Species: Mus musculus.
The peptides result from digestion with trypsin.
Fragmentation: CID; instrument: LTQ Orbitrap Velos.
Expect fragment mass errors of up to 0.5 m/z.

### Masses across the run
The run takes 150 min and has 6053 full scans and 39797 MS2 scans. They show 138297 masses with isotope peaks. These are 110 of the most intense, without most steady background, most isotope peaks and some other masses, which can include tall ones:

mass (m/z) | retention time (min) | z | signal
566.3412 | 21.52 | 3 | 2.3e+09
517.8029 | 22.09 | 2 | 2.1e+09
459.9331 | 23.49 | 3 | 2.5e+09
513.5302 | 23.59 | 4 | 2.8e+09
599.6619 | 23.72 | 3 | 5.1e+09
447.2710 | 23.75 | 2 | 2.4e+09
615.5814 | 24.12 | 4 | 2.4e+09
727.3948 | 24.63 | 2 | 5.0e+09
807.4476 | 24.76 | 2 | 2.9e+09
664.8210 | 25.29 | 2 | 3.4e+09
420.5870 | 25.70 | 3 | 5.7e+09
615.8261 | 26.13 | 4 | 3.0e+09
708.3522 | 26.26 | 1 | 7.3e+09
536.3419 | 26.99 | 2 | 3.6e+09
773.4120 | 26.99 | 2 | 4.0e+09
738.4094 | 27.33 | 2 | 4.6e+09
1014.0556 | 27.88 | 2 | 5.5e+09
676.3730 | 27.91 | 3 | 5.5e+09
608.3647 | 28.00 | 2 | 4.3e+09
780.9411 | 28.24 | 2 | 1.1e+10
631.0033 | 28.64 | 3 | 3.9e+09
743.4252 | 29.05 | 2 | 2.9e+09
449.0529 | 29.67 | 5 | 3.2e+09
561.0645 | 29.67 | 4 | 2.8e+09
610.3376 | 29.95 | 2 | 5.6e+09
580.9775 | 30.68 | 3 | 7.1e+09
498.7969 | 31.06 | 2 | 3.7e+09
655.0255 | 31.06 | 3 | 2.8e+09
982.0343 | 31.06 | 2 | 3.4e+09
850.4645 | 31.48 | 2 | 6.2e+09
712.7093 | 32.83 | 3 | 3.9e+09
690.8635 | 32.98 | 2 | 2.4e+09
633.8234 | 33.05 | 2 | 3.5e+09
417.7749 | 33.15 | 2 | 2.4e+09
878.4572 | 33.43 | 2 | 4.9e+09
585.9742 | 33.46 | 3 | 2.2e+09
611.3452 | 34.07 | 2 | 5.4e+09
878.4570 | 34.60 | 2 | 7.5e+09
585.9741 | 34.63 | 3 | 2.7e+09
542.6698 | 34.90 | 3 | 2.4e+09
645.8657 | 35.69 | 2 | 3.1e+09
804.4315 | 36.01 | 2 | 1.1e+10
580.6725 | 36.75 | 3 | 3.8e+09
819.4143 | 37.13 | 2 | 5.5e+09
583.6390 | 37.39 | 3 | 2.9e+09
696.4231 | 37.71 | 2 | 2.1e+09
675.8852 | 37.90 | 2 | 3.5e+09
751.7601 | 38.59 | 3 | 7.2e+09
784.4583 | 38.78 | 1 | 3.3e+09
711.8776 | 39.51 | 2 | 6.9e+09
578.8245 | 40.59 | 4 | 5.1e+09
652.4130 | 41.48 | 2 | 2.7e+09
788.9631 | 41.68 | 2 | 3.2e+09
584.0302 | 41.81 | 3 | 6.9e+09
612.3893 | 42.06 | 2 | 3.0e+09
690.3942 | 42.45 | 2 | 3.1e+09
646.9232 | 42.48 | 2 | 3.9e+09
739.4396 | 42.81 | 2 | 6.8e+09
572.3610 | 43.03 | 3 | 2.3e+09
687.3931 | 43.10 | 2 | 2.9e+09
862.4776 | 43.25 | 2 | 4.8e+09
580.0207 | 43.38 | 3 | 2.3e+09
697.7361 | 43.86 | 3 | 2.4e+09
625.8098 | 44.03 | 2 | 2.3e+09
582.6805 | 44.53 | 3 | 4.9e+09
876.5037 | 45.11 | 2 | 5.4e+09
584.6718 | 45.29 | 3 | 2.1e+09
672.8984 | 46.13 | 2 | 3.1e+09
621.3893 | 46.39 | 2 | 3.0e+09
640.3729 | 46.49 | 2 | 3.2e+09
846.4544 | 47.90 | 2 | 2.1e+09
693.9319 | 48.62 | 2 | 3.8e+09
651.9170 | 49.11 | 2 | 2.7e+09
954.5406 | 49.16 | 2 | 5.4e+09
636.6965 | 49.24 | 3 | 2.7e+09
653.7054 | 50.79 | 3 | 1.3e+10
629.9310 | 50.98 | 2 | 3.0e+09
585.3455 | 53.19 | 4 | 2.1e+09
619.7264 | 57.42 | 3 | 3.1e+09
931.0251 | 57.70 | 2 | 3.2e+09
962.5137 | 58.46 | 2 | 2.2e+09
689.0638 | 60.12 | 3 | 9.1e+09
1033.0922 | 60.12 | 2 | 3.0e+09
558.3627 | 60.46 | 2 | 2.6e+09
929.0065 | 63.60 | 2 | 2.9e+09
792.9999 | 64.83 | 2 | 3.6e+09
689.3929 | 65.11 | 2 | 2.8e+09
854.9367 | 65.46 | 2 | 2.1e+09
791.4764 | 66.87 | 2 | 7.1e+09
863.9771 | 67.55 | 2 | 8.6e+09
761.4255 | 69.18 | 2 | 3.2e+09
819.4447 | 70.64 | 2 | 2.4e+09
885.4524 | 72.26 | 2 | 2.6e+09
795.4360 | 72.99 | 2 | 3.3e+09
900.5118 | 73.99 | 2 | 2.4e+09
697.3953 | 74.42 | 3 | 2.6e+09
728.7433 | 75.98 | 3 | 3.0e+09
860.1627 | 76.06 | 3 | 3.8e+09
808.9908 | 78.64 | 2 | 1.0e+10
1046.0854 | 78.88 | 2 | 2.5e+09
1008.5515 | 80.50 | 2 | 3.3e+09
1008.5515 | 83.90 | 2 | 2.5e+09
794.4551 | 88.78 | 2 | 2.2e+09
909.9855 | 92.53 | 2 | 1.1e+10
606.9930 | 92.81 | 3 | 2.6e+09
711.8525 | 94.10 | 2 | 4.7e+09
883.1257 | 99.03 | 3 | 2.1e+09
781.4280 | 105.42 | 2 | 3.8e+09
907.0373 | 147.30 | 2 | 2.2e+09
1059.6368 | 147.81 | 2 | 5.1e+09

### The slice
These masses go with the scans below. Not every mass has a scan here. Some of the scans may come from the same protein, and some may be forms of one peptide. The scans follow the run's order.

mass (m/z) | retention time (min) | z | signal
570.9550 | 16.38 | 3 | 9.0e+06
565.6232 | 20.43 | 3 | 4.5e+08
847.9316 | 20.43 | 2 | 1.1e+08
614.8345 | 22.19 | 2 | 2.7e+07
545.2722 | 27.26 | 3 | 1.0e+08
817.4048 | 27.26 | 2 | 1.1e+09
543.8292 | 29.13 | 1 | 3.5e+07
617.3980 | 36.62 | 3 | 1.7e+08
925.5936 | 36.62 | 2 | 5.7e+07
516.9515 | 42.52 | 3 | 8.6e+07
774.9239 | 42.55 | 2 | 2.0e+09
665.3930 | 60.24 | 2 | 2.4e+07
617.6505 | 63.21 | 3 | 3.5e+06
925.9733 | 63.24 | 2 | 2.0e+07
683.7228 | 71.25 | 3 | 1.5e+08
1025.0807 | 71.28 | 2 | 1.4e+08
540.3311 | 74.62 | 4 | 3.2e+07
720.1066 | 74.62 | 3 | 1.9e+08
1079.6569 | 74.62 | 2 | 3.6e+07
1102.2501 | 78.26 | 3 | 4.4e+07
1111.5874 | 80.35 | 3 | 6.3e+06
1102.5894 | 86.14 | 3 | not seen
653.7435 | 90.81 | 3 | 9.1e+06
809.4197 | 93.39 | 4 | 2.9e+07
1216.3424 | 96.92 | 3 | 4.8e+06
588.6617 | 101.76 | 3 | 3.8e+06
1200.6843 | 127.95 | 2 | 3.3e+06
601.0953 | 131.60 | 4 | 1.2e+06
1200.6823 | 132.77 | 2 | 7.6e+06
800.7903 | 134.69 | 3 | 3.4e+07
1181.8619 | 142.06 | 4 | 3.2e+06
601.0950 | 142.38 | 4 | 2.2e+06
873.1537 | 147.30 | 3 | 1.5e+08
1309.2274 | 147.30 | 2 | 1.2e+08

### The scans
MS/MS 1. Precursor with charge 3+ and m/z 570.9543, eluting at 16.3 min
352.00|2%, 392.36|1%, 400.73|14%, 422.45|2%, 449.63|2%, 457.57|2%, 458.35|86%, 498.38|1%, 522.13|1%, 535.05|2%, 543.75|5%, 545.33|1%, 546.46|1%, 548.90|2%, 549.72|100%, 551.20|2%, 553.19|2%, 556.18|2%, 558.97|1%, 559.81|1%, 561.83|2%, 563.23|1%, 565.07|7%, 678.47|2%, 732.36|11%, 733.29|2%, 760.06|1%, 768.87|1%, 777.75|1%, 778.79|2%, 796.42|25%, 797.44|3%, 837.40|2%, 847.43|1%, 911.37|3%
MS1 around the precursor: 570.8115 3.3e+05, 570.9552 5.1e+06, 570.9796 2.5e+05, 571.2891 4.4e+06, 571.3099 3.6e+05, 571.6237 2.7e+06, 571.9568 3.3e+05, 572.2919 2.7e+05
Peptide call: (tmt)-RQNGDDPLM(ox)TYR [90%]
Protein: Prelamin-A/C (Lmna, P48678)
Explained peaks:
* 458.35 = b6^2
* 796.42 = y6
* 400.73 = b5^2
* 565.07 = p-H2O^3
* 797.44 = y6 isotope
* 911.37 = y7

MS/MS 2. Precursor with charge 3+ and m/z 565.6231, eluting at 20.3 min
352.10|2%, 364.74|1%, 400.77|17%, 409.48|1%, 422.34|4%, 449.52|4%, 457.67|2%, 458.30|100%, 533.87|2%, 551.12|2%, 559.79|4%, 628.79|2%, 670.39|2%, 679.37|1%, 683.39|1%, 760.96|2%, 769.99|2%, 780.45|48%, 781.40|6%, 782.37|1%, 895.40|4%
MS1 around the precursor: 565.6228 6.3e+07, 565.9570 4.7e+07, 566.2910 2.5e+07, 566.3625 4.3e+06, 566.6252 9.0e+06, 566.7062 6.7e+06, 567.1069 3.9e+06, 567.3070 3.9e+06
Compared with scan 1, the neutral mass is about 15.99 Da lighter. Recurring here: that scan's b5^2 and b6^2. Shifted by that mass: scan 1's y6 to 780.45, y7 to 895.40.
Peptide call: (tmt)-RQNGDDPLMTYR [99%]
Protein: Prelamin-A/C (Lmna, P48678)
Explained peaks:
* 458.30 = b6^2
* 780.45 = y6
* 400.77 = b5^2
* 781.40 = y6 isotope
* 422.34 = y3-NH3
* 895.40 = y7
* 559.79 = p-H2O^3
* 760.96 = b11^2

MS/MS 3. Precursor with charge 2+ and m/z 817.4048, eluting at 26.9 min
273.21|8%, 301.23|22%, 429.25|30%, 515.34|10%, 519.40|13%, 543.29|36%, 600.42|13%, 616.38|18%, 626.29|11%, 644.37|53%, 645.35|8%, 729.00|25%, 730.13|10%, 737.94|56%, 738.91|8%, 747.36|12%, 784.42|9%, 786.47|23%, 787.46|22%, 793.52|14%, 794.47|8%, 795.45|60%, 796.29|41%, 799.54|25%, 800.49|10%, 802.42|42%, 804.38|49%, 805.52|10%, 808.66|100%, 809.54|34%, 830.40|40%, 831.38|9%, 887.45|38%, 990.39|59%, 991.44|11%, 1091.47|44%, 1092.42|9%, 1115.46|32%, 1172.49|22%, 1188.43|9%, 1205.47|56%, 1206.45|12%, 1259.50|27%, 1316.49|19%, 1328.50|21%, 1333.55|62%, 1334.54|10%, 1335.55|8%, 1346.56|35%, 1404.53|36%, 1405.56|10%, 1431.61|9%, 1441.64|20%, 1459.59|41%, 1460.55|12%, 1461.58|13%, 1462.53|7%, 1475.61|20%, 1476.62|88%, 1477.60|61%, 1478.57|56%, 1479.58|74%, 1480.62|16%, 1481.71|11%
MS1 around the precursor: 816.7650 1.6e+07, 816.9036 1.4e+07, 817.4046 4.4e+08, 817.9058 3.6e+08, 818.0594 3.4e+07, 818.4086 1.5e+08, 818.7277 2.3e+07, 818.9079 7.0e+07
Peptide call: (tmt)-AQNTWGC(nem)GSSLR [99%]
Protein: Prelamin-A/C (Lmna, P48678)
Explained peaks:
* 808.66 = p-H2O^2
* 1333.55 = y11
* 990.39 = y8
* 1205.47 = y10
* 644.37 = b4
* 804.38 = y7
* 1091.47 = y9
* 802.42 = a5
* 1459.59 = b11
* 830.40 = b5
* 887.45 = b6
* 543.29 = b3
* 1346.56 = b10
* 1115.46 = b7
* 429.25 = b2
* 1259.50 = b9
* 1172.49 = b8
* 301.23 = b1
* 1328.50 = b10-H2O
* 1441.64 = b11-H2O
* 1316.49 = y11-NH3
* 616.38 = a4
* 519.40 = y5
* 1206.45 = y10 isotope
* 747.36 = y6
* 1460.55 = b11 isotope
* 991.44 = y8 isotope
* 626.29 = b4-H2O
* 805.52 = y7 isotope
* 515.34 = a3
* 1334.54 = y11 isotope
* 1188.43 = y10-NH3
* 1431.61 = a11
* 1092.42 = y9 isotope
* 831.38 = b5 isotope
* 273.21 = a1
* 645.35 = b4 isotope

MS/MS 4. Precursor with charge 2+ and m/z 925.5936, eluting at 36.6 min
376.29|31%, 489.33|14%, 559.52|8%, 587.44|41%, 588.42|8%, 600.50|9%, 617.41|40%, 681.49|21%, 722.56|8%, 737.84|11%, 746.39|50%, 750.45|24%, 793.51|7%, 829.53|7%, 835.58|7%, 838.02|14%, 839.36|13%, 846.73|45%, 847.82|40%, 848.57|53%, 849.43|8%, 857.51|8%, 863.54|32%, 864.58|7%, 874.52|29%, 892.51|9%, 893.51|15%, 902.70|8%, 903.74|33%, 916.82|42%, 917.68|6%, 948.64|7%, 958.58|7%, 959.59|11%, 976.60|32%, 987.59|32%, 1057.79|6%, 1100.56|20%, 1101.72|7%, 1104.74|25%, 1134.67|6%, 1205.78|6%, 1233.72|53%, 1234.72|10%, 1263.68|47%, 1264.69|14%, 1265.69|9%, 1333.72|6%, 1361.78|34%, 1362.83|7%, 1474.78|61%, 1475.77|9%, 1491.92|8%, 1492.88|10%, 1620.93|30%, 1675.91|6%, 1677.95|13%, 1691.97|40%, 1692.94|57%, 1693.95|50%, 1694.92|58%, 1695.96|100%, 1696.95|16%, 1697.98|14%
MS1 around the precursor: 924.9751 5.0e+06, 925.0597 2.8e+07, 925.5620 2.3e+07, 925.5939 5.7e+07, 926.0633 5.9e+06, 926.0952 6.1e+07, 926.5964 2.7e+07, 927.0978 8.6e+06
Peptide call: (tmt)-K(tmt)YLLQEQLK(tmt) [99%]
Protein: Lon protease homolog, mitochondrial (Lonp1, Q8CGK3)
Explained peaks:
* 1474.78 = b8
* 1233.72 = b6
* 746.39 = y4
* 1263.68 = y8
* 916.82 = p-H2O^2
* 587.44 = b1
* 617.41 = y3
* 1361.78 = b7
* 976.60 = b4
* 987.59 = y6
* 863.54 = b3
* 376.29 = y1
* 874.52 = y5
* 1104.74 = b5
* 750.45 = b2
* 681.49 = b7^2
* 1100.56 = y7
* 1264.69 = y8 isotope
* 489.33 = y2
* 959.59 = b4-NH3
* 737.84 = b8^2
* 1234.72 = b6 isotope
* 1475.77 = b8 isotope
* 559.52 = a1
* 857.51 = y5-NH3
* 588.42 = b1 isotope
* 722.56 = a2
* 835.58 = a3
* 1101.72 = y7 isotope
* 958.58 = b4-H2O
* 1362.83 = b7 isotope
* 948.64 = a4
* 864.58 = b3 isotope
* 1205.78 = a6
* 1333.72 = a7

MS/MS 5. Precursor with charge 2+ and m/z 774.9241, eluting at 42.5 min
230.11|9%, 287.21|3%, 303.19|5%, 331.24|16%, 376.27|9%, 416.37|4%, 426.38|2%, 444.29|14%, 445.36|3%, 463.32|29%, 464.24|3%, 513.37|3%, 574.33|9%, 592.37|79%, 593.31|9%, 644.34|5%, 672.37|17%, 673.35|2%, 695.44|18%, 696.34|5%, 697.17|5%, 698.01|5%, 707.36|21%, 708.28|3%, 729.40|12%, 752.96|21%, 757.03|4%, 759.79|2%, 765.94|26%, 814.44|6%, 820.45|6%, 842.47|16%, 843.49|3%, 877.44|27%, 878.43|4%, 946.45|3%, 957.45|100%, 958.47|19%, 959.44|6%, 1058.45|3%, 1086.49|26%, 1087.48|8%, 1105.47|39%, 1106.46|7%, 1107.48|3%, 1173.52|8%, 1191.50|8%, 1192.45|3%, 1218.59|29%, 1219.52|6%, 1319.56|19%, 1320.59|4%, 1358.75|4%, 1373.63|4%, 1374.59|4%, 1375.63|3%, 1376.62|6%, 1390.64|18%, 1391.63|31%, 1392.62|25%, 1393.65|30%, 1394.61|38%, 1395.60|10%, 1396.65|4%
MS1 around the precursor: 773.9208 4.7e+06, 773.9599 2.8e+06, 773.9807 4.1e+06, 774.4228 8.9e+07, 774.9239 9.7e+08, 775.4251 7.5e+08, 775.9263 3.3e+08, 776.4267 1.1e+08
Peptide call: (tmt)-TLC(nem)GLDESK(tmt) [99%]
Protein: Lon protease homolog, mitochondrial (Lonp1, Q8CGK3)
Explained peaks:
* 957.45 = b6
* 592.37 = y3
* 1105.47 = y7
* 463.32 = y2
* 1218.59 = y8
* 877.44 = y6
* 765.94 = p-H2O^2
* 1086.49 = b7
* 707.36 = y4
* 958.47 = b6 isotope
* 672.37 = b3
* 842.47 = b5
* 331.24 = b1
* 444.29 = b2
* 729.40 = b4
* 593.31 = y3 isotope
* 376.27 = y1
* 574.33 = y3-H2O
* 1173.52 = b8
* 1106.46 = y7 isotope
* 820.45 = y5
* 814.44 = a5
* 1219.52 = y8 isotope
* 303.19 = a1
* 644.34 = a3
* 878.43 = y6 isotope
* 416.37 = a2
* 1058.45 = a7
* 708.28 = y4 isotope
* 464.24 = y2 isotope
* 843.49 = b5 isotope
* 426.38 = b2-H2O
* 673.35 = b3 isotope

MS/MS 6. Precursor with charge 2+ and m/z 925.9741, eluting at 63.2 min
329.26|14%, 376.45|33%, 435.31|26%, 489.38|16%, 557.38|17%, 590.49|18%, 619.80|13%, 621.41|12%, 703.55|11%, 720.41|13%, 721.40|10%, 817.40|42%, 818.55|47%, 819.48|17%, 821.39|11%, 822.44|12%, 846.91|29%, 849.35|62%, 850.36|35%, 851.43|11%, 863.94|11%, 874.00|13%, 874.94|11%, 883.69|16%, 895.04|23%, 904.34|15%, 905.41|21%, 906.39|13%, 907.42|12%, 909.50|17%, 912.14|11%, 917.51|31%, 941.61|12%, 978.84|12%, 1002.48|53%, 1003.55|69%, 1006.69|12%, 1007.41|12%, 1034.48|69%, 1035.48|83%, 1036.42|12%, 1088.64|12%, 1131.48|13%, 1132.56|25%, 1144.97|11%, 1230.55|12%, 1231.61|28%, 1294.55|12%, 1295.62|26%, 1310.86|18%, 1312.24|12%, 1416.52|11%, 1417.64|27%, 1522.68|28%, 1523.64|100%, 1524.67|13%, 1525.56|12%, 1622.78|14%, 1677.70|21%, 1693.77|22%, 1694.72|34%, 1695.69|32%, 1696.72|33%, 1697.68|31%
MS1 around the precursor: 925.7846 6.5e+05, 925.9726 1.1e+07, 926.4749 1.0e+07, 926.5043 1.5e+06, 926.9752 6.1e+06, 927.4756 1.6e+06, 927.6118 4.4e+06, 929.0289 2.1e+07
Peptide call: (tmt)-VC(nem)YEGQPVGEFIR [99%]
Protein: Glycerol-3-phosphate dehydrogenase [NAD(+)], cytoplasmic (Gpd1, P13707)
Explained peaks:
* 1034.48 = b6
* 849.35 = b4
* 1002.48 = y9
* 817.40 = y7
* 850.36 = b4 isotope
* 1522.68 = y12
* 435.31 = y3
* 557.38 = b2 or y10-H2O^2
* 329.26 = b1
* 906.39 = b5
* 720.41 = y6 or b3
* 1131.48 = b7 or y10
* 1294.55 = y11
* 1230.55 = b8
* 621.41 = y5
* 1416.52 = b10
* 821.39 = a4

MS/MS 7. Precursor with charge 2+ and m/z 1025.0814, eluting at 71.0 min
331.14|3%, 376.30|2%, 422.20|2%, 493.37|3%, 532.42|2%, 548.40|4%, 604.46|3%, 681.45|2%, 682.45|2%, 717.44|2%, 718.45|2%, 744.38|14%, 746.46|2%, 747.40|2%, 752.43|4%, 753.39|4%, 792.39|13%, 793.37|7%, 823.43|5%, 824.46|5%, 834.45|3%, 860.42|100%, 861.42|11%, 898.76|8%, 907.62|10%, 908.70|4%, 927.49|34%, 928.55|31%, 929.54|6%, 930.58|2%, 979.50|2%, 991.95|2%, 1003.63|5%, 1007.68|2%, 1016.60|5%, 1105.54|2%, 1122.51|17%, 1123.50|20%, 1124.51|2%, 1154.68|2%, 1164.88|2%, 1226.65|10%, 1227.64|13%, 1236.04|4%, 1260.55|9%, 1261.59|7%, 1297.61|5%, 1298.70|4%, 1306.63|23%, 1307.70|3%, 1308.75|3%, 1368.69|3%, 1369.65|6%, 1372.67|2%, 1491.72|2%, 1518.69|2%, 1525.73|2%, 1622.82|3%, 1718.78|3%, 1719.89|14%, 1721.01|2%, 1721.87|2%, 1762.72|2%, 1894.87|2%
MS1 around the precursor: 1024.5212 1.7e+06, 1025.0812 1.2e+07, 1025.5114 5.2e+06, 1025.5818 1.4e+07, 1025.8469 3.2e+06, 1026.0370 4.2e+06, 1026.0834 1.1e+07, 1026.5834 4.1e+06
Peptide call: (tmt)-TPPGVAAPSDPLLC(nem)K(tmt) [99%]
Protein: RNA-binding motif, single-stranded-interacting protein 2 (Rbms2, Q8VC70)
Explained peaks:
* 860.42 = y14^2
* 927.49 = y5
* 1122.51 = b10
* 1226.65 = y8
* 823.43 = b7
* 1297.61 = y9
* 1298.70 = y9 isotope
* 752.43 = b6
* 331.14 = b1
* 604.46 = y2
* 1718.78 = y14
* 1368.69 = y10
* 681.45 = b5
* 1105.54 = b10-NH3
* 717.44 = y3
* 376.30 = y1

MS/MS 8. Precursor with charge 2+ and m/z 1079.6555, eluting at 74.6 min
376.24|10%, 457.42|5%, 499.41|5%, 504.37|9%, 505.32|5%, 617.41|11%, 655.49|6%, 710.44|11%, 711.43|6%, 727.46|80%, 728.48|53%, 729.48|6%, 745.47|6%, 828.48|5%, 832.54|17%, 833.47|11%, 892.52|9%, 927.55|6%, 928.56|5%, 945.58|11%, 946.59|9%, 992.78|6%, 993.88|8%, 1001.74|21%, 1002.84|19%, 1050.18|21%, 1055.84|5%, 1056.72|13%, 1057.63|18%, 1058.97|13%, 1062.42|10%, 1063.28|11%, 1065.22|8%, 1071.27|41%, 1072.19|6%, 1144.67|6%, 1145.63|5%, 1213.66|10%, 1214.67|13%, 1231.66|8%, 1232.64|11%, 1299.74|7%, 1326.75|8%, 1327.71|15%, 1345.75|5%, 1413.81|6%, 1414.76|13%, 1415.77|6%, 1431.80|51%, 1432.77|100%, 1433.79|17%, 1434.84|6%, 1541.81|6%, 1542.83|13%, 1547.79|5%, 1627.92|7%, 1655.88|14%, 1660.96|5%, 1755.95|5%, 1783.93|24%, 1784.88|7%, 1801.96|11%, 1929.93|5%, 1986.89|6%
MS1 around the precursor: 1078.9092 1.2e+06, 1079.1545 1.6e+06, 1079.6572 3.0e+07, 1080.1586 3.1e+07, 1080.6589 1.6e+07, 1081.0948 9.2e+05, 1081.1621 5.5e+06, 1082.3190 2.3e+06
Peptide call: (tmt)-IRIDSLSAQLSQLQK(tmt) [99%]
Protein: Prelamin-A/C (Lmna, P48678)
Explained peaks:
* 727.46 = b4
* 1431.80 = y11
* 1057.63 = a8
* 832.54 = y5
* 1327.71 = y10-NH3
* 1414.76 = y11-NH3
* 1214.67 = y9-NH3
* 1056.72 = y7-NH3
* 833.47 = y5 isotope
* 617.41 = y3
* 710.44 = b4-NH3
* 945.58 = y6
* 1213.66 = b9
* 376.24 = y1
* 504.37 = y2
* 1231.66 = y9
* 1326.75 = b10
* 745.47 = y4
* 1144.67 = y8
* 711.43 = b4-NH3 isotope
* 1541.81 = b12
* 1415.77 = y11-NH3 isotope
* 1145.63 = y8 isotope
* 499.41 = b2

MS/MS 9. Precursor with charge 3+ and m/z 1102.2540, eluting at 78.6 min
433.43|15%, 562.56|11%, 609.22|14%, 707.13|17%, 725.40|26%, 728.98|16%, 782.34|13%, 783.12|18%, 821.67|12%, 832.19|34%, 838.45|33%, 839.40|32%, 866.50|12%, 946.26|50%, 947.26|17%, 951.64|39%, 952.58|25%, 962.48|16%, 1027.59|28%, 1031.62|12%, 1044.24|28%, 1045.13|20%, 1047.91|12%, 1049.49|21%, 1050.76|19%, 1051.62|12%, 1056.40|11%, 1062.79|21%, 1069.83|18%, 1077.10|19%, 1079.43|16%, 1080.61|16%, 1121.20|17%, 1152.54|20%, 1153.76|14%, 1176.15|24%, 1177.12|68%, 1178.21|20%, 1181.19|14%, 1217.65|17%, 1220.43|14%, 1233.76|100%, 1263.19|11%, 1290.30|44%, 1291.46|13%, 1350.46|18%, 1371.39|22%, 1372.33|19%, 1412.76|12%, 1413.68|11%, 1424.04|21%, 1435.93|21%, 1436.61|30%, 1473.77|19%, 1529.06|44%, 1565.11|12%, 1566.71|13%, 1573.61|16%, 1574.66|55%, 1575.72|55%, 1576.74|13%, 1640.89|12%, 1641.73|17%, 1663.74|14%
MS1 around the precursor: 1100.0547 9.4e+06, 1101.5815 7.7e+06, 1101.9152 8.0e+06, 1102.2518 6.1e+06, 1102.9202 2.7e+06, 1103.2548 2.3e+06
Peptide call: (tmt)-EVEDELGPK(tmt)PQLEMVTEAATDTSK(tmt) [90%]
Protein: Lon protease homolog, mitochondrial (Lonp1, Q8CGK3)
Explained peaks:
* 1027.59 = b14^2
* 1371.39 = b21^2
* 1152.54 = y9
* 1473.77 = y23^2
* 1077.10 = b15^2
* 962.48 = b13^2
* 1181.19 = y18^2
* 1412.76 = b22-H2O^2
* 1263.19 = b19^2

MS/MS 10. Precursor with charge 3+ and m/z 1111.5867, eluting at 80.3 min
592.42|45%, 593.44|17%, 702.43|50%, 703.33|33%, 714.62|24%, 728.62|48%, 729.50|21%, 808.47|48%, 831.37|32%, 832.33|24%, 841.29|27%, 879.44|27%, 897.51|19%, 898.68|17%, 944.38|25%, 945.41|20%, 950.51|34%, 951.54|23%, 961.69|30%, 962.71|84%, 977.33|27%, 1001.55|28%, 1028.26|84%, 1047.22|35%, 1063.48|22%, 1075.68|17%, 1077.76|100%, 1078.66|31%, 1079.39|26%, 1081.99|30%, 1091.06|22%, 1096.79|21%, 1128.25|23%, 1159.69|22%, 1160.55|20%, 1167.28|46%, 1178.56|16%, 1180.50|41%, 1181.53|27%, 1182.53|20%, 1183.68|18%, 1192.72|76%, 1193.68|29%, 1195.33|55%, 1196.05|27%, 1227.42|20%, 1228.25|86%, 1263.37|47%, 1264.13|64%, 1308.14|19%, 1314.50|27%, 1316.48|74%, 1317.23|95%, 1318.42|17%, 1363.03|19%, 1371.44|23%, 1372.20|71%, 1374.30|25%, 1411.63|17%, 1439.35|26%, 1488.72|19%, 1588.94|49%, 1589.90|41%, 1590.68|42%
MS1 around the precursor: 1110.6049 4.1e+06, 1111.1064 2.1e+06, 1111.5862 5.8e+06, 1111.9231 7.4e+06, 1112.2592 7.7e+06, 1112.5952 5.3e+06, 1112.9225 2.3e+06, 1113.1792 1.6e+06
Compared with scan 9, the neutral mass is about 28.00 Da heavier. Shared peaks include that scan's b19^2 and b21^2. Shifted by that mass, divided by the ion's charge: that scan's y9 to 1180.50, y18^2 to 1195.33.
Peptide call: (tmt)-EVEDELGPK(tmt)PQLEMVTEAATDTS(fo)K(tmt) [50%] or (tmt)-EVEDELGPK(tmt)PQLEMVTEAATDT(fo)SK(tmt) [35%]
The fragments leave the site open.
Protein: Lon protease homolog, mitochondrial (Lonp1, Q8CGK3)
Explained peaks for the leading candidate:
* 1316.48 = y20^2
* 1195.33 = y18^2
* 702.43 = b4
* 728.62 = b9^2
* 808.47 = y5
* 1263.37 = b19^2
* 592.42 = y3
* 1180.50 = y9
* 950.51 = y7
* 831.37 = b5
* 1001.55 = b7
* 1181.53 = y9 isotope
* 879.44 = y6
* 944.38 = b6
* 951.54 = y7 isotope
* 1371.44 = b21^2
* 897.51 = b12^2
* 593.44 = y3 isotope

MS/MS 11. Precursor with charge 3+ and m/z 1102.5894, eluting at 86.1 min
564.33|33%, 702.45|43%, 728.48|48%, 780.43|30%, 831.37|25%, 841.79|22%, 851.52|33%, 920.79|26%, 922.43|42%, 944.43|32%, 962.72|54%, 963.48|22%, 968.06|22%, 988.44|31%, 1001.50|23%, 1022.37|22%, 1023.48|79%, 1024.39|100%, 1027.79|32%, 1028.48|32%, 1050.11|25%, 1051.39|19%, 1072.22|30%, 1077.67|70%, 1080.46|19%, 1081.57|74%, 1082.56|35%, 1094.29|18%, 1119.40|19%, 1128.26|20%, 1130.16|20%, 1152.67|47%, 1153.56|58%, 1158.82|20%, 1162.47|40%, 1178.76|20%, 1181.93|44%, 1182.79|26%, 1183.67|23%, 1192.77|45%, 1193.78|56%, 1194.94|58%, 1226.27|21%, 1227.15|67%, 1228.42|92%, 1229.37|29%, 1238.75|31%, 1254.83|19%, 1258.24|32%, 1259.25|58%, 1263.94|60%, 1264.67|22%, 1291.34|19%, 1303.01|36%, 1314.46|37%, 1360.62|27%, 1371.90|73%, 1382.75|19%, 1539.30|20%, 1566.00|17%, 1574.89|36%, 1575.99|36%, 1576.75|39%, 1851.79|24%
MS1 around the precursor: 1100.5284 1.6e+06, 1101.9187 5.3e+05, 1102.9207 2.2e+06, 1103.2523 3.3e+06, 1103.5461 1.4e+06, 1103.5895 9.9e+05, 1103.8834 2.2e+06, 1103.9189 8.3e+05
Peptide call: (tmt)-EVEDELGPK(tmt)PQ(deam)LEMVTEAATDTSK(tmt) [95%]
Protein: Lon protease homolog, mitochondrial (Lonp1, Q8CGK3)
Explained peaks:
* 1228.42 = b18^2
* 1371.90 = b21^2
* 1077.67 = b15^2
* 1263.94 = b19^2
* 1153.56 = y17^2
* 962.72 = b13^2
* 728.48 = b9^2
* 1152.67 = y9
* 1192.77 = b17^2
* 1181.93 = y18^2
* 702.45 = b4
* 922.43 = y7
* 1314.46 = b20^2
* 1303.01 = y20^2
* 564.33 = y3
* 851.52 = y6
* 944.43 = b6
* 1028.48 = b14^2
* 780.43 = y5
* 1360.62 = y21^2
* 831.37 = b5
* 1001.50 = b7
* 841.79 = b11^2
* 1128.26 = b16^2
* 1119.40 = b16-H2O^2
* 1051.39 = y8
* 1382.75 = y11
* 1254.83 = b19-H2O^2
* 1080.46 = b8-H2O

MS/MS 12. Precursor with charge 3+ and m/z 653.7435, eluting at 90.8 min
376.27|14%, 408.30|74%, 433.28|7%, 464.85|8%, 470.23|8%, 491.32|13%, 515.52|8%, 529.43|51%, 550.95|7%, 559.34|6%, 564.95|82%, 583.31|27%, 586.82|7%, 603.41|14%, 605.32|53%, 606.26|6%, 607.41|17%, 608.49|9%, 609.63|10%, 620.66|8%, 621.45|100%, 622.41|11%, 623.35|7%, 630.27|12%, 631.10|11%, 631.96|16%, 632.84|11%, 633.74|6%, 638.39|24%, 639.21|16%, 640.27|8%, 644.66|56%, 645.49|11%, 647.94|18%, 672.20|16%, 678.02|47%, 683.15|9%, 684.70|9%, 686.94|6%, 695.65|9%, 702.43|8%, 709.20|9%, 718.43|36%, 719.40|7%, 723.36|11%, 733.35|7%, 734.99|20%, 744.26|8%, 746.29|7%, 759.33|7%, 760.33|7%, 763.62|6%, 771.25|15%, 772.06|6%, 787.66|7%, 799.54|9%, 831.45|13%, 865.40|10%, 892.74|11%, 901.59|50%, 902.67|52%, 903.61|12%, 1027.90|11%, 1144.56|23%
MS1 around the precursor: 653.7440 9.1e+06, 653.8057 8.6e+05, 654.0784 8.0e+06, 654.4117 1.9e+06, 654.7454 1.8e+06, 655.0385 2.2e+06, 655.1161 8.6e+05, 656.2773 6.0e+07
Peptide call: (tmt)-LK(tmt)DLEALLNS(fo)K(tmt) [90%]
Protein: Prelamin-A/C (Lmna, P48678)
Explained peaks:
* 621.45 = b7^2
* 564.95 = b6^2
* 408.30 = b3^2
* 605.32 = y3
* 902.67 = y6
* 529.43 = b5^2
* 678.02 = b8^2
* 718.43 = y4
* 1144.56 = y8
* 734.99 = b9^2
* 647.94 = p-H2O^3
* 376.27 = y1
* 491.32 = y2
* 831.45 = y5
* 903.61 = y6 isotope
* 630.27 = y9^2
* 464.85 = b4^2
* 787.66 = a3
* 719.40 = y4 isotope
* 606.26 = y3 isotope

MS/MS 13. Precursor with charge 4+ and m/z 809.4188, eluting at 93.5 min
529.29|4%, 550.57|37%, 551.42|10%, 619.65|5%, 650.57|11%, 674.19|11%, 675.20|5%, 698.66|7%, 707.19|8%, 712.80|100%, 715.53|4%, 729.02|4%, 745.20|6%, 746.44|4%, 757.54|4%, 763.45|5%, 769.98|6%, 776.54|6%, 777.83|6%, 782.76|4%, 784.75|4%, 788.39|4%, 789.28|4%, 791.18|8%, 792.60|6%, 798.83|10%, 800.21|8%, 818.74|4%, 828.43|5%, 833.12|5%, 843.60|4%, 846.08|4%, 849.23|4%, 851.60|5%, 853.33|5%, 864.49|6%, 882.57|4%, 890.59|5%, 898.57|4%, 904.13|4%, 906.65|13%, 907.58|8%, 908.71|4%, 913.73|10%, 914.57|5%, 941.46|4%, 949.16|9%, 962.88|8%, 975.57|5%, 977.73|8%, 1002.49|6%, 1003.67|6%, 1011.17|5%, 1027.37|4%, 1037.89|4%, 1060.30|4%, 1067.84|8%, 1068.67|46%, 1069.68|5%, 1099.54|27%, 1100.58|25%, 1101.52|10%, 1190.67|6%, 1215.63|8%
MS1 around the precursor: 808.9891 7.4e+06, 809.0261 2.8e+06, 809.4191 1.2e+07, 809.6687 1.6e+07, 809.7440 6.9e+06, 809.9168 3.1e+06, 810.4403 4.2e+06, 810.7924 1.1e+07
Peptide call: (tmt)-DLM(ox)LMS(fo)HLQDNIQHADPPVQILYNR [40%] or (tmt)-DLMLM(ox)S(fo)HLQDNIQHADPPVQILYNR [40%]
The fragments leave the site open.
Protein: Eukaryotic translation initiation factor 3 subunit C (Eif3c, Q8R1B4), if the peptide is right
Explained peaks for the leading candidate:
* 712.80 = b16^3
* 1068.67 = b16^2
* 550.57 = y9^2
* 1099.54 = y9
* 906.65 = b13^2
* 650.57 = b14^3
* 849.23 = b5

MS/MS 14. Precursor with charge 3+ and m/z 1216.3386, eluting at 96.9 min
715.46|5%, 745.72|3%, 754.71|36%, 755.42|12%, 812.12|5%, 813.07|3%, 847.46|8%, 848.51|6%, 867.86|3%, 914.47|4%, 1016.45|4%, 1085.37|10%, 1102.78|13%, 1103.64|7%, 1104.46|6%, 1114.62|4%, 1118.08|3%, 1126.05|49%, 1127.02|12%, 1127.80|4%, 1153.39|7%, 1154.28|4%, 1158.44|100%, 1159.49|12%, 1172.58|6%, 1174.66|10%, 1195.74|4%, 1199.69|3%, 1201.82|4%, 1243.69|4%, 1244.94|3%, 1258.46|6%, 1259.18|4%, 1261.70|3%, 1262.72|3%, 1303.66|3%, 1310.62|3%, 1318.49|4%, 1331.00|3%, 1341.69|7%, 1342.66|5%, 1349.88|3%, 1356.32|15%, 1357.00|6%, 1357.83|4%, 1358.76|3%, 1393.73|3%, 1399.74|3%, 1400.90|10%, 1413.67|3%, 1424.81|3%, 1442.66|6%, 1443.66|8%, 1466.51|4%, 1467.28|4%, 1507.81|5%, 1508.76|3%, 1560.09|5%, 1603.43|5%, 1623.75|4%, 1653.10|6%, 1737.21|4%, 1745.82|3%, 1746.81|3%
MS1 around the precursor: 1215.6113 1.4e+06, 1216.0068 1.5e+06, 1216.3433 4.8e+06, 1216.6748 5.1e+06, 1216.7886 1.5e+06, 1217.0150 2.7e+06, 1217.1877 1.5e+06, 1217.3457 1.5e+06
Peptide call: (tmt)-IVSGEAQTVQVTPENLQDFVGK(tmt)PVFTVER at M+1 [35%] or (tmt)-IVSGEAQTVQ(deam)VTPENLQDFVGK(tmt)PVFTVER [20%] or (tmt)-IVSGEAQTVQVTPENLQ(deam)DFVGK(tmt)PVFTVER [20%] or (tmt)-IVSGEAQTVQVTPEN(deam)LQDFVGK(tmt)PVFTVER [10%]
Protein: Lon protease homolog, mitochondrial (Lonp1, Q8CGK3)
Explained peaks for the leading candidate:
* 754.71 = y11^2
* 1102.78 = y17^2
* 847.46 = y7
* 1341.69 = b11
* 1442.66 = b12
* 1507.81 = y11
* 715.46 = b5
* 914.47 = b7
* 1243.69 = y9-H2O
* 1114.62 = b9
* 1508.76 = y11 isotope
* 1261.70 = y9
* 1424.81 = b12-H2O
* 1262.72 = y9 isotope

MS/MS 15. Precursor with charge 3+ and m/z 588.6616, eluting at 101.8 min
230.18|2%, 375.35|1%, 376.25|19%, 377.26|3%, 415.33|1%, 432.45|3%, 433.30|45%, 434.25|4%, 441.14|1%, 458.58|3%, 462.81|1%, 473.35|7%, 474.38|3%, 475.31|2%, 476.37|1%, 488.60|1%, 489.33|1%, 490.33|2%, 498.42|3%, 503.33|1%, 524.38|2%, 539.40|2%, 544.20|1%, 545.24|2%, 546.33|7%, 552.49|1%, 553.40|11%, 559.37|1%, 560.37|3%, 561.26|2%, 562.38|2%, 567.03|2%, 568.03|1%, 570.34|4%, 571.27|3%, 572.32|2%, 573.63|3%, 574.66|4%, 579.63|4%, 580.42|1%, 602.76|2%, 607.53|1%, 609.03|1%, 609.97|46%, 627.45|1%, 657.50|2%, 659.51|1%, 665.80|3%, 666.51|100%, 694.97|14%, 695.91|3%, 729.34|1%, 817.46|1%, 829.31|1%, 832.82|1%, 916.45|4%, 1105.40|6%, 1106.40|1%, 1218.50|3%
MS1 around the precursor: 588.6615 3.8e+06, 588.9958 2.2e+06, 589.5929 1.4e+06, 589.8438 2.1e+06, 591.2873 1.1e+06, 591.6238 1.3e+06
Peptide call: (tmt)-C(nem)LEEFELLGK(tmt) [99%]
Protein: Eukaryotic translation initiation factor 3 subunit C (Eif3c, Q8R1B4)
Explained peaks:
* 666.51 = b8^2
* 609.97 = b7^2
* 433.30 = y2
* 376.25 = y1
* 694.97 = b9^2
* 553.40 = b6^2
* 546.33 = y3
* 1105.40 = b6
* 434.25 = y2 isotope
* 1218.50 = b7
* 377.26 = y1 isotope
* 1106.40 = b6 isotope

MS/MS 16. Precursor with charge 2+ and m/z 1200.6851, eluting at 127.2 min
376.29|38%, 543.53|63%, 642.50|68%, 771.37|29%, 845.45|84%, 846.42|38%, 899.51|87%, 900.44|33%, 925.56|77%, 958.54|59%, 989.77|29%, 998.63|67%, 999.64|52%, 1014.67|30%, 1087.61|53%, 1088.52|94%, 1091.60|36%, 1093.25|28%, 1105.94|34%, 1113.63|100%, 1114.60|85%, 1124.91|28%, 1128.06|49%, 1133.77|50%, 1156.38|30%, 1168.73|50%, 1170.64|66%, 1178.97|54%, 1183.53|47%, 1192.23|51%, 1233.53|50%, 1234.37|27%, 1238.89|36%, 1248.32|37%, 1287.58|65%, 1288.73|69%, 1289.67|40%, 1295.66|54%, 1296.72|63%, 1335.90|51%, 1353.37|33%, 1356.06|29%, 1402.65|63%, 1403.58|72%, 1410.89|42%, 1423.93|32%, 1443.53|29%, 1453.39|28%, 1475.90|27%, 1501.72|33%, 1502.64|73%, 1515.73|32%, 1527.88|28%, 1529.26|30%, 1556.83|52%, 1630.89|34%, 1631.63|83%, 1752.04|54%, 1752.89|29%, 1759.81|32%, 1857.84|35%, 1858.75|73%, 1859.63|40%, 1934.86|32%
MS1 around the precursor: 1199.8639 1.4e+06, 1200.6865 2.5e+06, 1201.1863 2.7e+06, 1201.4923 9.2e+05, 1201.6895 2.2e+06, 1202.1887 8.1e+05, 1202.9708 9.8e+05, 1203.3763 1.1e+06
Peptide call: (tmt)-ITVVQEVDTVEIC(nem)GALK(tmt) [99%]
Protein: Glycerol-3-phosphate dehydrogenase [NAD(+)], cytoplasmic (Gpd1, P13707)
Explained peaks:
* 1113.63 = b8
* 899.51 = b6
* 1114.60 = b8 isotope
* 845.45 = y5
* 642.50 = b4
* 998.63 = b7
* 1287.58 = y9
* 1402.65 = y10
* 958.54 = y6
* 1087.61 = y7
* 999.64 = b7 isotope
* 846.42 = y5 isotope
* 376.29 = y1
* 1857.84 = y14
* 1630.89 = y12
* 900.44 = b6 isotope
* 1501.72 = y11
* 1527.88 = a12

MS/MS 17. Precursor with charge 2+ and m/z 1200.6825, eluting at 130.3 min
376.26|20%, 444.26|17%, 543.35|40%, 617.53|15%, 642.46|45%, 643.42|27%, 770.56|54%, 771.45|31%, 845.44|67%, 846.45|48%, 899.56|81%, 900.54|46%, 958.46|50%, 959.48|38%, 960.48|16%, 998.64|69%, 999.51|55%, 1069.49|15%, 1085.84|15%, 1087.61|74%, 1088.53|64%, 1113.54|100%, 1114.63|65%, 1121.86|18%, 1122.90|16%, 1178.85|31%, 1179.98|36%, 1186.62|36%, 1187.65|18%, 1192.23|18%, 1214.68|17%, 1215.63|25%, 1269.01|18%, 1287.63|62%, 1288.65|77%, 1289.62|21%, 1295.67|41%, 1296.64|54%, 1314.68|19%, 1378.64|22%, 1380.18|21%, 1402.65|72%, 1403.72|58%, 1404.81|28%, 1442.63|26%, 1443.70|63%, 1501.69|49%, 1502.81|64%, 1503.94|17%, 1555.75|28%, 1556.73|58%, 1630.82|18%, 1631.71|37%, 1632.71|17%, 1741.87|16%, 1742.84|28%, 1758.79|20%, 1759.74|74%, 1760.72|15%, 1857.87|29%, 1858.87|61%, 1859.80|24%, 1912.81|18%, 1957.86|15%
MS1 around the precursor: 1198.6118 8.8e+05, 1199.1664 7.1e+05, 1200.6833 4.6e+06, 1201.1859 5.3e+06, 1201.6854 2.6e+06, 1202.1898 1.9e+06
The same precursor as scan 16, but 3 min later. Recurring here: scan 16's y5, y6, y7, y9, y10, y11, y12 and y14.
Peptide call: (tmt)-ITVVQEVDTVEIC(nem)GALK(tmt) [99%]
Protein: Glycerol-3-phosphate dehydrogenase [NAD(+)], cytoplasmic (Gpd1, P13707)
Explained peaks:
* 1113.54 = b8
* 899.56 = b6
* 1087.61 = y7
* 1402.65 = y10
* 998.64 = b7
* 845.44 = y5
* 1114.63 = b8 isotope
* 1088.53 = y7 isotope
* 1287.63 = y9
* 1403.72 = y10 isotope
* 999.51 = b7 isotope
* 770.56 = b5
* 958.46 = y6
* 1501.69 = y11
* 900.54 = b6 isotope
* 642.46 = b4
* 1295.67 = b10-H2O
* 543.35 = b3
* 959.48 = y6 isotope
* 1186.62 = y8
* 771.45 = b5 isotope
* 1857.87 = y14
* 1555.75 = b12
* 1442.63 = b11
* 376.26 = y1
* 1758.79 = y13
* 1630.82 = y12
* 1187.65 = y8 isotope
* 444.26 = b2
* 1214.68 = b9
* 1741.87 = y13-NH3
* 1069.49 = y7-H2O
* 617.53 = y4

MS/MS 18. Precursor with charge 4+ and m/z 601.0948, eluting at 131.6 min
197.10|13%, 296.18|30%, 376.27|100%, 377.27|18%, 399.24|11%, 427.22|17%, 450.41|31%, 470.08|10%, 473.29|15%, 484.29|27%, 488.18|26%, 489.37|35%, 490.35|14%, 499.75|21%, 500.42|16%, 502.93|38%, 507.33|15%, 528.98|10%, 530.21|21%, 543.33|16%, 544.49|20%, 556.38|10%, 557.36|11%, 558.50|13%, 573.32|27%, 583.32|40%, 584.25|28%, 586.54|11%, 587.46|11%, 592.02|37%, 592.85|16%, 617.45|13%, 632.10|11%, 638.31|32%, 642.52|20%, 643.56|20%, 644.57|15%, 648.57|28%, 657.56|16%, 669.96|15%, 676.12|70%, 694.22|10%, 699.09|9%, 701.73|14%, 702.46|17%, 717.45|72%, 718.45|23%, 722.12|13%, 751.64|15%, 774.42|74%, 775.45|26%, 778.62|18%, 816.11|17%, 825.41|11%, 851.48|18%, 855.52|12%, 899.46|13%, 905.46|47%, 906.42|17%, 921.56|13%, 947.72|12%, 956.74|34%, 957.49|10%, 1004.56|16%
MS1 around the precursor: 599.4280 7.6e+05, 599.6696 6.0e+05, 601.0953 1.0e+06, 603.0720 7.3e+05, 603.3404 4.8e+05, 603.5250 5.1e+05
Peptide call: (tmt)-ITVVQEVDTVEIC(nem)GALK(tmt) at M+1 [90%]
Protein: Glycerol-3-phosphate dehydrogenase [NAD(+)], cytoplasmic (Gpd1, P13707)
Explained peaks:
* 376.27 = y1
* 489.37 = y2
* 956.74 = b15^2
* 450.41 = b6^2
* 648.57 = b10-H2O^2
* 544.49 = y7^2
* 642.52 = b4
* 778.62 = b12^2
* 377.27 = y1 isotope
* 816.11 = y12^2
* 657.56 = b10^2
* 543.33 = b3
* 751.64 = y11^2
* 490.35 = y2 isotope
* 617.45 = y4
* 722.12 = b11^2
* 899.46 = b6
* 557.36 = b8^2

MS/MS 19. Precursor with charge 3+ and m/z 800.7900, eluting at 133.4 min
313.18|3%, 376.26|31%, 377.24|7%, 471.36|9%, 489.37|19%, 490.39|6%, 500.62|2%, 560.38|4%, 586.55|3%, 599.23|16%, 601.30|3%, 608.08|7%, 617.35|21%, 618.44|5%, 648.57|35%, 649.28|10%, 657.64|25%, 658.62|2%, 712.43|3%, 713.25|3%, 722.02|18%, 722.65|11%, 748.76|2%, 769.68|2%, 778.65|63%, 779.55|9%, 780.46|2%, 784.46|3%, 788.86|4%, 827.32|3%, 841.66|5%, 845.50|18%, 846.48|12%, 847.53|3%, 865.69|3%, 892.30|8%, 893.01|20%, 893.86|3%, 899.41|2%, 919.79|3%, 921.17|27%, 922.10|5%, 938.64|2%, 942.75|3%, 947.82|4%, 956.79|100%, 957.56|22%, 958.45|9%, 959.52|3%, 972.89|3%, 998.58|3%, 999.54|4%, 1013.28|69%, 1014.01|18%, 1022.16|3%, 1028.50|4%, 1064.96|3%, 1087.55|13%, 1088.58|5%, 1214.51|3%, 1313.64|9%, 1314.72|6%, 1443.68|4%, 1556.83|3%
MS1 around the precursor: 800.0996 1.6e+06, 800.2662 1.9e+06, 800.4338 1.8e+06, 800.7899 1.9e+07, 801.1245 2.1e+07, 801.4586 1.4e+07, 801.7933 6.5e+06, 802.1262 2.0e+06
Same neutral mass as scan 17, in a different charge state, but 3 min later. Shared peaks include scan 17's b6, b7, b9, y1, y4, y5 and y7.
Peptide call: (tmt)-ITVVQEVDTVEIC(nem)GALK(tmt) [99%]
Protein: Glycerol-3-phosphate dehydrogenase [NAD(+)], cytoplasmic (Gpd1, P13707)
Explained peaks:
* 956.79 = b15^2
* 1013.28 = b16^2
* 778.65 = b12^2
* 648.57 = b10-H2O^2
* 376.26 = y1
* 921.17 = b14^2
* 657.64 = b10^2
* 617.35 = y4
* 489.37 = y2
* 722.02 = b11^2
* 845.50 = y5
* 1087.55 = y7
* 846.48 = y5 isotope
* 1313.64 = b10
* 471.36 = y2-H2O
* 377.24 = y1 isotope
* 608.08 = b9^2
* 490.39 = y2 isotope
* 1314.72 = b10 isotope
* 618.44 = y4 isotope
* 1088.58 = y7 isotope
* 560.38 = y3
* 827.32 = y5-H2O
* 1214.51 = b9
* 998.58 = b7
* 899.41 = b6

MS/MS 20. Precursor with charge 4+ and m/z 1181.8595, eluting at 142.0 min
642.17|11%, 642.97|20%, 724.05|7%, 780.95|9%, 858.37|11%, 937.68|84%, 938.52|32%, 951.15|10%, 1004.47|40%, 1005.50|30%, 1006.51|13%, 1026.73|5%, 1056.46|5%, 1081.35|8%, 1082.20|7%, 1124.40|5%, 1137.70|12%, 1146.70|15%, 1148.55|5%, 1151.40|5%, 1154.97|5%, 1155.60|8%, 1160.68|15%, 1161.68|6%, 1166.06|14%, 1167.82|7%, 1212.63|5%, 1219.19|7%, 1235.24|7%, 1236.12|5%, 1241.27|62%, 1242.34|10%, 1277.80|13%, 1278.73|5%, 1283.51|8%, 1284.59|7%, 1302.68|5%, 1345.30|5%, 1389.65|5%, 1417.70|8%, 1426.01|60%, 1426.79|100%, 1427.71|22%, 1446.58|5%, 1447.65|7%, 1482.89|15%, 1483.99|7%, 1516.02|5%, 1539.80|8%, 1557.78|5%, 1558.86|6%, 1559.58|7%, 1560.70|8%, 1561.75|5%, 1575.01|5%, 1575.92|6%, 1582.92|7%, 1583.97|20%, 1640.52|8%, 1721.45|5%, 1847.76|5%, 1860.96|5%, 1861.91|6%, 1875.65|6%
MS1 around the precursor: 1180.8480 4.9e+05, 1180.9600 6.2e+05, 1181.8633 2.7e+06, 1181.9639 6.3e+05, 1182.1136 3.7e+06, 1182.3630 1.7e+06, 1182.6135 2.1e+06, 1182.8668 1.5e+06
Peptide call: (tmt)-QQEQDPTNLYISNLPLSM(ox)DEQ(deam)ELEGMLK(tmt)PFGQVISTR [35%] or (tmt)-QQEQDPTNLYISNLPLSMDEQ(deam)ELEGM(ox)LK(tmt)PFGQVISTR [10%] or (tmt)-QQEQDPTNLYISNLPLSM(ox)DEQELEGMLK(tmt)PFGQ(deam)VISTR [10%] or (tmt)-QQEQDPTN(deam)LYISNLPLSM(ox)DEQELEGMLK(tmt)PFGQVISTR [10%]
The fragments leave the site open.
Protein: RNA-binding motif, single-stranded-interacting protein 2 (Rbms2, Q8VC70), if the peptide is right
Explained peaks for the leading candidate:
* 937.68 = b14^2
* 1426.01 = y23^2
* 1004.47 = y9
* 1005.50 = y9 isotope
* 1482.89 = y24^2
* 1146.70 = y18^2
* 1277.80 = y20^2
* 1137.70 = y18-H2O^2
* 642.17 = b9^2
* 858.37 = b5
* 951.15 = y23^3
* 1283.51 = b9
* 1539.80 = y25^2
* 1284.59 = b9 isotope
* 1559.58 = b11
* 1446.58 = b10
* 1721.45 = y28^2
* 1860.96 = b28^2
* 1056.46 = b7

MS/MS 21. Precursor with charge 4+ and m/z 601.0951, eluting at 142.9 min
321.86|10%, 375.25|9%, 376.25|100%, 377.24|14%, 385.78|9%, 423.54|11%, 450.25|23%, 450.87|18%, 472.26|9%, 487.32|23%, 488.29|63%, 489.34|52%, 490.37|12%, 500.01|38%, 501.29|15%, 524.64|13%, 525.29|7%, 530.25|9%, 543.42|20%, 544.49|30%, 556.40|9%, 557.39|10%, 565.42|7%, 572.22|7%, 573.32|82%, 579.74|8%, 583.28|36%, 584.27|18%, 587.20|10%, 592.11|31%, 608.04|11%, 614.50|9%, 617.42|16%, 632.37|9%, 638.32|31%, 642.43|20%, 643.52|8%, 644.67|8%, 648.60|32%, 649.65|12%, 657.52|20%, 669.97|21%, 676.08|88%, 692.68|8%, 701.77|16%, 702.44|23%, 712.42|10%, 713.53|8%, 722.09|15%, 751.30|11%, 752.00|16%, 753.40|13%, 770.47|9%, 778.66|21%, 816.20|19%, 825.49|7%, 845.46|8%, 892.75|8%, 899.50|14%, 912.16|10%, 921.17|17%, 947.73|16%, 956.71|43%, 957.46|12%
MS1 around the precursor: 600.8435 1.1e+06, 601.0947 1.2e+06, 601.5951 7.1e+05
Peptide call: (tmt)-ITVVQEVDTVEIC(nem)GALK(tmt) at M+1 [99%]
Protein: Glycerol-3-phosphate dehydrogenase [NAD(+)], cytoplasmic (Gpd1, P13707)
Explained peaks:
* 376.25 = y1
* 489.34 = y2
* 956.71 = b15^2
* 648.60 = b10-H2O^2
* 544.49 = y7^2
* 778.66 = b12^2
* 642.43 = b4
* 657.52 = b10^2
* 816.20 = y12^2
* 617.42 = y4
* 701.77 = y10^2
* 722.09 = b11^2
* 377.24 = y1 isotope
* 899.50 = b6
* 490.37 = y2 isotope
* 608.04 = b9^2
* 557.39 = b8^2
* 912.16 = b14-H2O^2
* 770.47 = b5
* 892.75 = b13^2
* 643.52 = b4 isotope
* 845.46 = y5
* 525.29 = b3-H2O

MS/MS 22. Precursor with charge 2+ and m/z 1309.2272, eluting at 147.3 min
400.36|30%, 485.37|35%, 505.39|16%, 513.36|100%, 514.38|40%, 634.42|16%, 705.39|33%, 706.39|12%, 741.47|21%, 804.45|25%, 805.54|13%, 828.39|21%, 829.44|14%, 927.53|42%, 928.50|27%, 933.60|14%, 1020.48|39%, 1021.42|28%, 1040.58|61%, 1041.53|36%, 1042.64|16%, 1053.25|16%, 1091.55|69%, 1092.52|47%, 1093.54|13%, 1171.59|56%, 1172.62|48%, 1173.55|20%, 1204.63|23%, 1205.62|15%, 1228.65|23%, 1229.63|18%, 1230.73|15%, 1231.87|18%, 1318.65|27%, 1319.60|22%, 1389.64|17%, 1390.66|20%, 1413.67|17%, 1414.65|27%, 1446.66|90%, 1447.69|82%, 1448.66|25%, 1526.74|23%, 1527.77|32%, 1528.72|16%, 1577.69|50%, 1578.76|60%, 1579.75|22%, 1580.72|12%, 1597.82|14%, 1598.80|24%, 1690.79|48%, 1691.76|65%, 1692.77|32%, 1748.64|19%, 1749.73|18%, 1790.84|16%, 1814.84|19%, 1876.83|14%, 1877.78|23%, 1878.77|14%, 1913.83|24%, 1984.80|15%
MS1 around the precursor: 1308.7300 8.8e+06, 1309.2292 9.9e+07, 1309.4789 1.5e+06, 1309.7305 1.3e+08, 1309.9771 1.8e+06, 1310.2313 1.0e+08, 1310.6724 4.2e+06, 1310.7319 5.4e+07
Peptide call: (tmt)-LGIPMSVLMGANIASEVAEEK(tmt) [99%]
Protein: Glycerol-3-phosphate dehydrogenase [NAD(+)], cytoplasmic (Gpd1, P13707)
Explained peaks:
* 513.36 = b3
* 1446.66 = y12
* 1447.69 = y12 isotope
* 1091.55 = y8
* 1040.58 = b8
* 1578.76 = y13 isotope
* 1171.59 = b9
* 1577.69 = y13
* 1172.62 = b9 isotope
* 1690.79 = y14
* 1092.52 = y8 isotope
* 927.53 = b7
* 514.38 = b3 isotope
* 1020.48 = y7
* 1041.53 = b8 isotope
* 485.37 = a3
* 705.39 = y4
* 400.36 = b2
* 1021.42 = y7 isotope
* 928.50 = b7 isotope
* 1318.65 = y10
* 804.45 = y5
* 1204.63 = y9
* 1526.74 = b13
* 1228.65 = b10
* 1319.60 = y10 isotope
* 828.39 = b6
* 741.47 = b5
* 1229.63 = b10 isotope
* 1413.67 = b12
* 1389.64 = y11
* 1053.25 = y18^2
* 505.39 = y2
* 634.42 = y3
* 1205.62 = y9 isotope
* 1876.83 = y16
* 933.60 = y6
* 1597.82 = b14
* 829.44 = b6 isotope
* 805.54 = y5 isotope
* 706.39 = y4 isotope

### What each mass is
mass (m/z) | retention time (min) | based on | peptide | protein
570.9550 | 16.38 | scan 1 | (tmt)-RQNGDDPLM(ox)TYR | Lmna
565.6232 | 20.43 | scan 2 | (tmt)-RQNGDDPLMTYR | Lmna
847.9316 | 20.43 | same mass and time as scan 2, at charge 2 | (tmt)-RQNGDDPLMTYR | Lmna
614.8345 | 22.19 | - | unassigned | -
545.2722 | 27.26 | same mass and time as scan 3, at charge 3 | (tmt)-AQNTWGC(nem)GSSLR | Lmna
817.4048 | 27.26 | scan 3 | (tmt)-AQNTWGC(nem)GSSLR | Lmna
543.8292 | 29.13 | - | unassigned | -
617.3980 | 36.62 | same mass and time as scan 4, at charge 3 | (tmt)-K(tmt)YLLQEQLK(tmt) | Lonp1
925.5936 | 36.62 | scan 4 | (tmt)-K(tmt)YLLQEQLK(tmt) | Lonp1
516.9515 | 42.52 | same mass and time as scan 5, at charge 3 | (tmt)-TLC(nem)GLDESK(tmt) | Lonp1
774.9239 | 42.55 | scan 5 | (tmt)-TLC(nem)GLDESK(tmt) | Lonp1
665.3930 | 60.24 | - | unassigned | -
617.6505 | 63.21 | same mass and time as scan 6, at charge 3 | (tmt)-VC(nem)YEGQPVGEFIR | Gpd1
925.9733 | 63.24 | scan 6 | (tmt)-VC(nem)YEGQPVGEFIR | Gpd1
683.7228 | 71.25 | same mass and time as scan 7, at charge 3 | (tmt)-TPPGVAAPSDPLLC(nem)K(tmt) | Rbms2
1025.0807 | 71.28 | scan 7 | (tmt)-TPPGVAAPSDPLLC(nem)K(tmt) | Rbms2
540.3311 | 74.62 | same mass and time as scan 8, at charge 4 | (tmt)-IRIDSLSAQLSQLQK(tmt) | Lmna
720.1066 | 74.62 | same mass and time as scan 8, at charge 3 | (tmt)-IRIDSLSAQLSQLQK(tmt) | Lmna
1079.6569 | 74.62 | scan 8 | (tmt)-IRIDSLSAQLSQLQK(tmt) | Lmna
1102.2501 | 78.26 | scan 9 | (tmt)-EVEDELGPK(tmt)PQLEMVTEAATDTSK(tmt) | Lonp1
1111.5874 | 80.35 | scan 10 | (tmt)-EVEDELGPK(tmt)PQLEMVTEAATDTS(fo)K(tmt) (site uncertain) | Lonp1
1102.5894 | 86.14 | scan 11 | (tmt)-EVEDELGPK(tmt)PQ(deam)LEMVTEAATDTSK(tmt) | Lonp1
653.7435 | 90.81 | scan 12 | (tmt)-LK(tmt)DLEALLNS(fo)K(tmt) | Lmna
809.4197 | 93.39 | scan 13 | (tmt)-DLM(ox)LMS(fo)HLQDNIQHADPPVQILYNR (only a guess) | Eif3c, if the peptide is right
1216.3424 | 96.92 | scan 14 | (tmt)-IVSGEAQTVQVTPENLQDFVGK(tmt)PVFTVER at M+1 (modification uncertain) | Lonp1
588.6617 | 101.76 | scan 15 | (tmt)-C(nem)LEEFELLGK(tmt) | Eif3c
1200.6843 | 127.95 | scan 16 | (tmt)-ITVVQEVDTVEIC(nem)GALK(tmt) | Gpd1
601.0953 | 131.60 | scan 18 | (tmt)-ITVVQEVDTVEIC(nem)GALK(tmt) at M+1 | Gpd1
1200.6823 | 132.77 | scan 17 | (tmt)-ITVVQEVDTVEIC(nem)GALK(tmt) | Gpd1
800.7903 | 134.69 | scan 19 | (tmt)-ITVVQEVDTVEIC(nem)GALK(tmt) | Gpd1
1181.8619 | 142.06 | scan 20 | (tmt)-QQEQDPTNLYISNLPLSM(ox)DEQ(deam)ELEGMLK(tmt)PFGQVISTR (only a guess) | Rbms2, if the peptide is right
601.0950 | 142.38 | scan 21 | (tmt)-ITVVQEVDTVEIC(nem)GALK(tmt) at M+1 | Gpd1
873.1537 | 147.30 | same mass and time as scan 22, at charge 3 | (tmt)-LGIPMSVLMGANIASEVAEEK(tmt) | Gpd1
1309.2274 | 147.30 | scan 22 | (tmt)-LGIPMSVLMGANIASEVAEEK(tmt) | Gpd1

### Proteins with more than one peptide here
- Scans 1, 2, 3, 8 and 12: 4 peptides of Prelamin-A/C (Lmna, P48678). These scans cover residues 134-144, 297-311, 471-482 and 516-527 of its 665 residues.
- Scans 4, 5, 9, 10, 11 and 14: 4 peptides of Lon protease homolog, mitochondrial (Lonp1, Q8CGK3). These scans cover residues 234-257, 382-390, 669-677 and 716-744 of its 949 residues.
- Scans 6, 16, 17, 18, 19, 21 and 22: 3 peptides of Glycerol-3-phosphate dehydrogenase [NAD(+)], cytoplasmic (Gpd1, P13707). These scans cover residues 140-160, 188-204 and 328-340 of its 349 residues.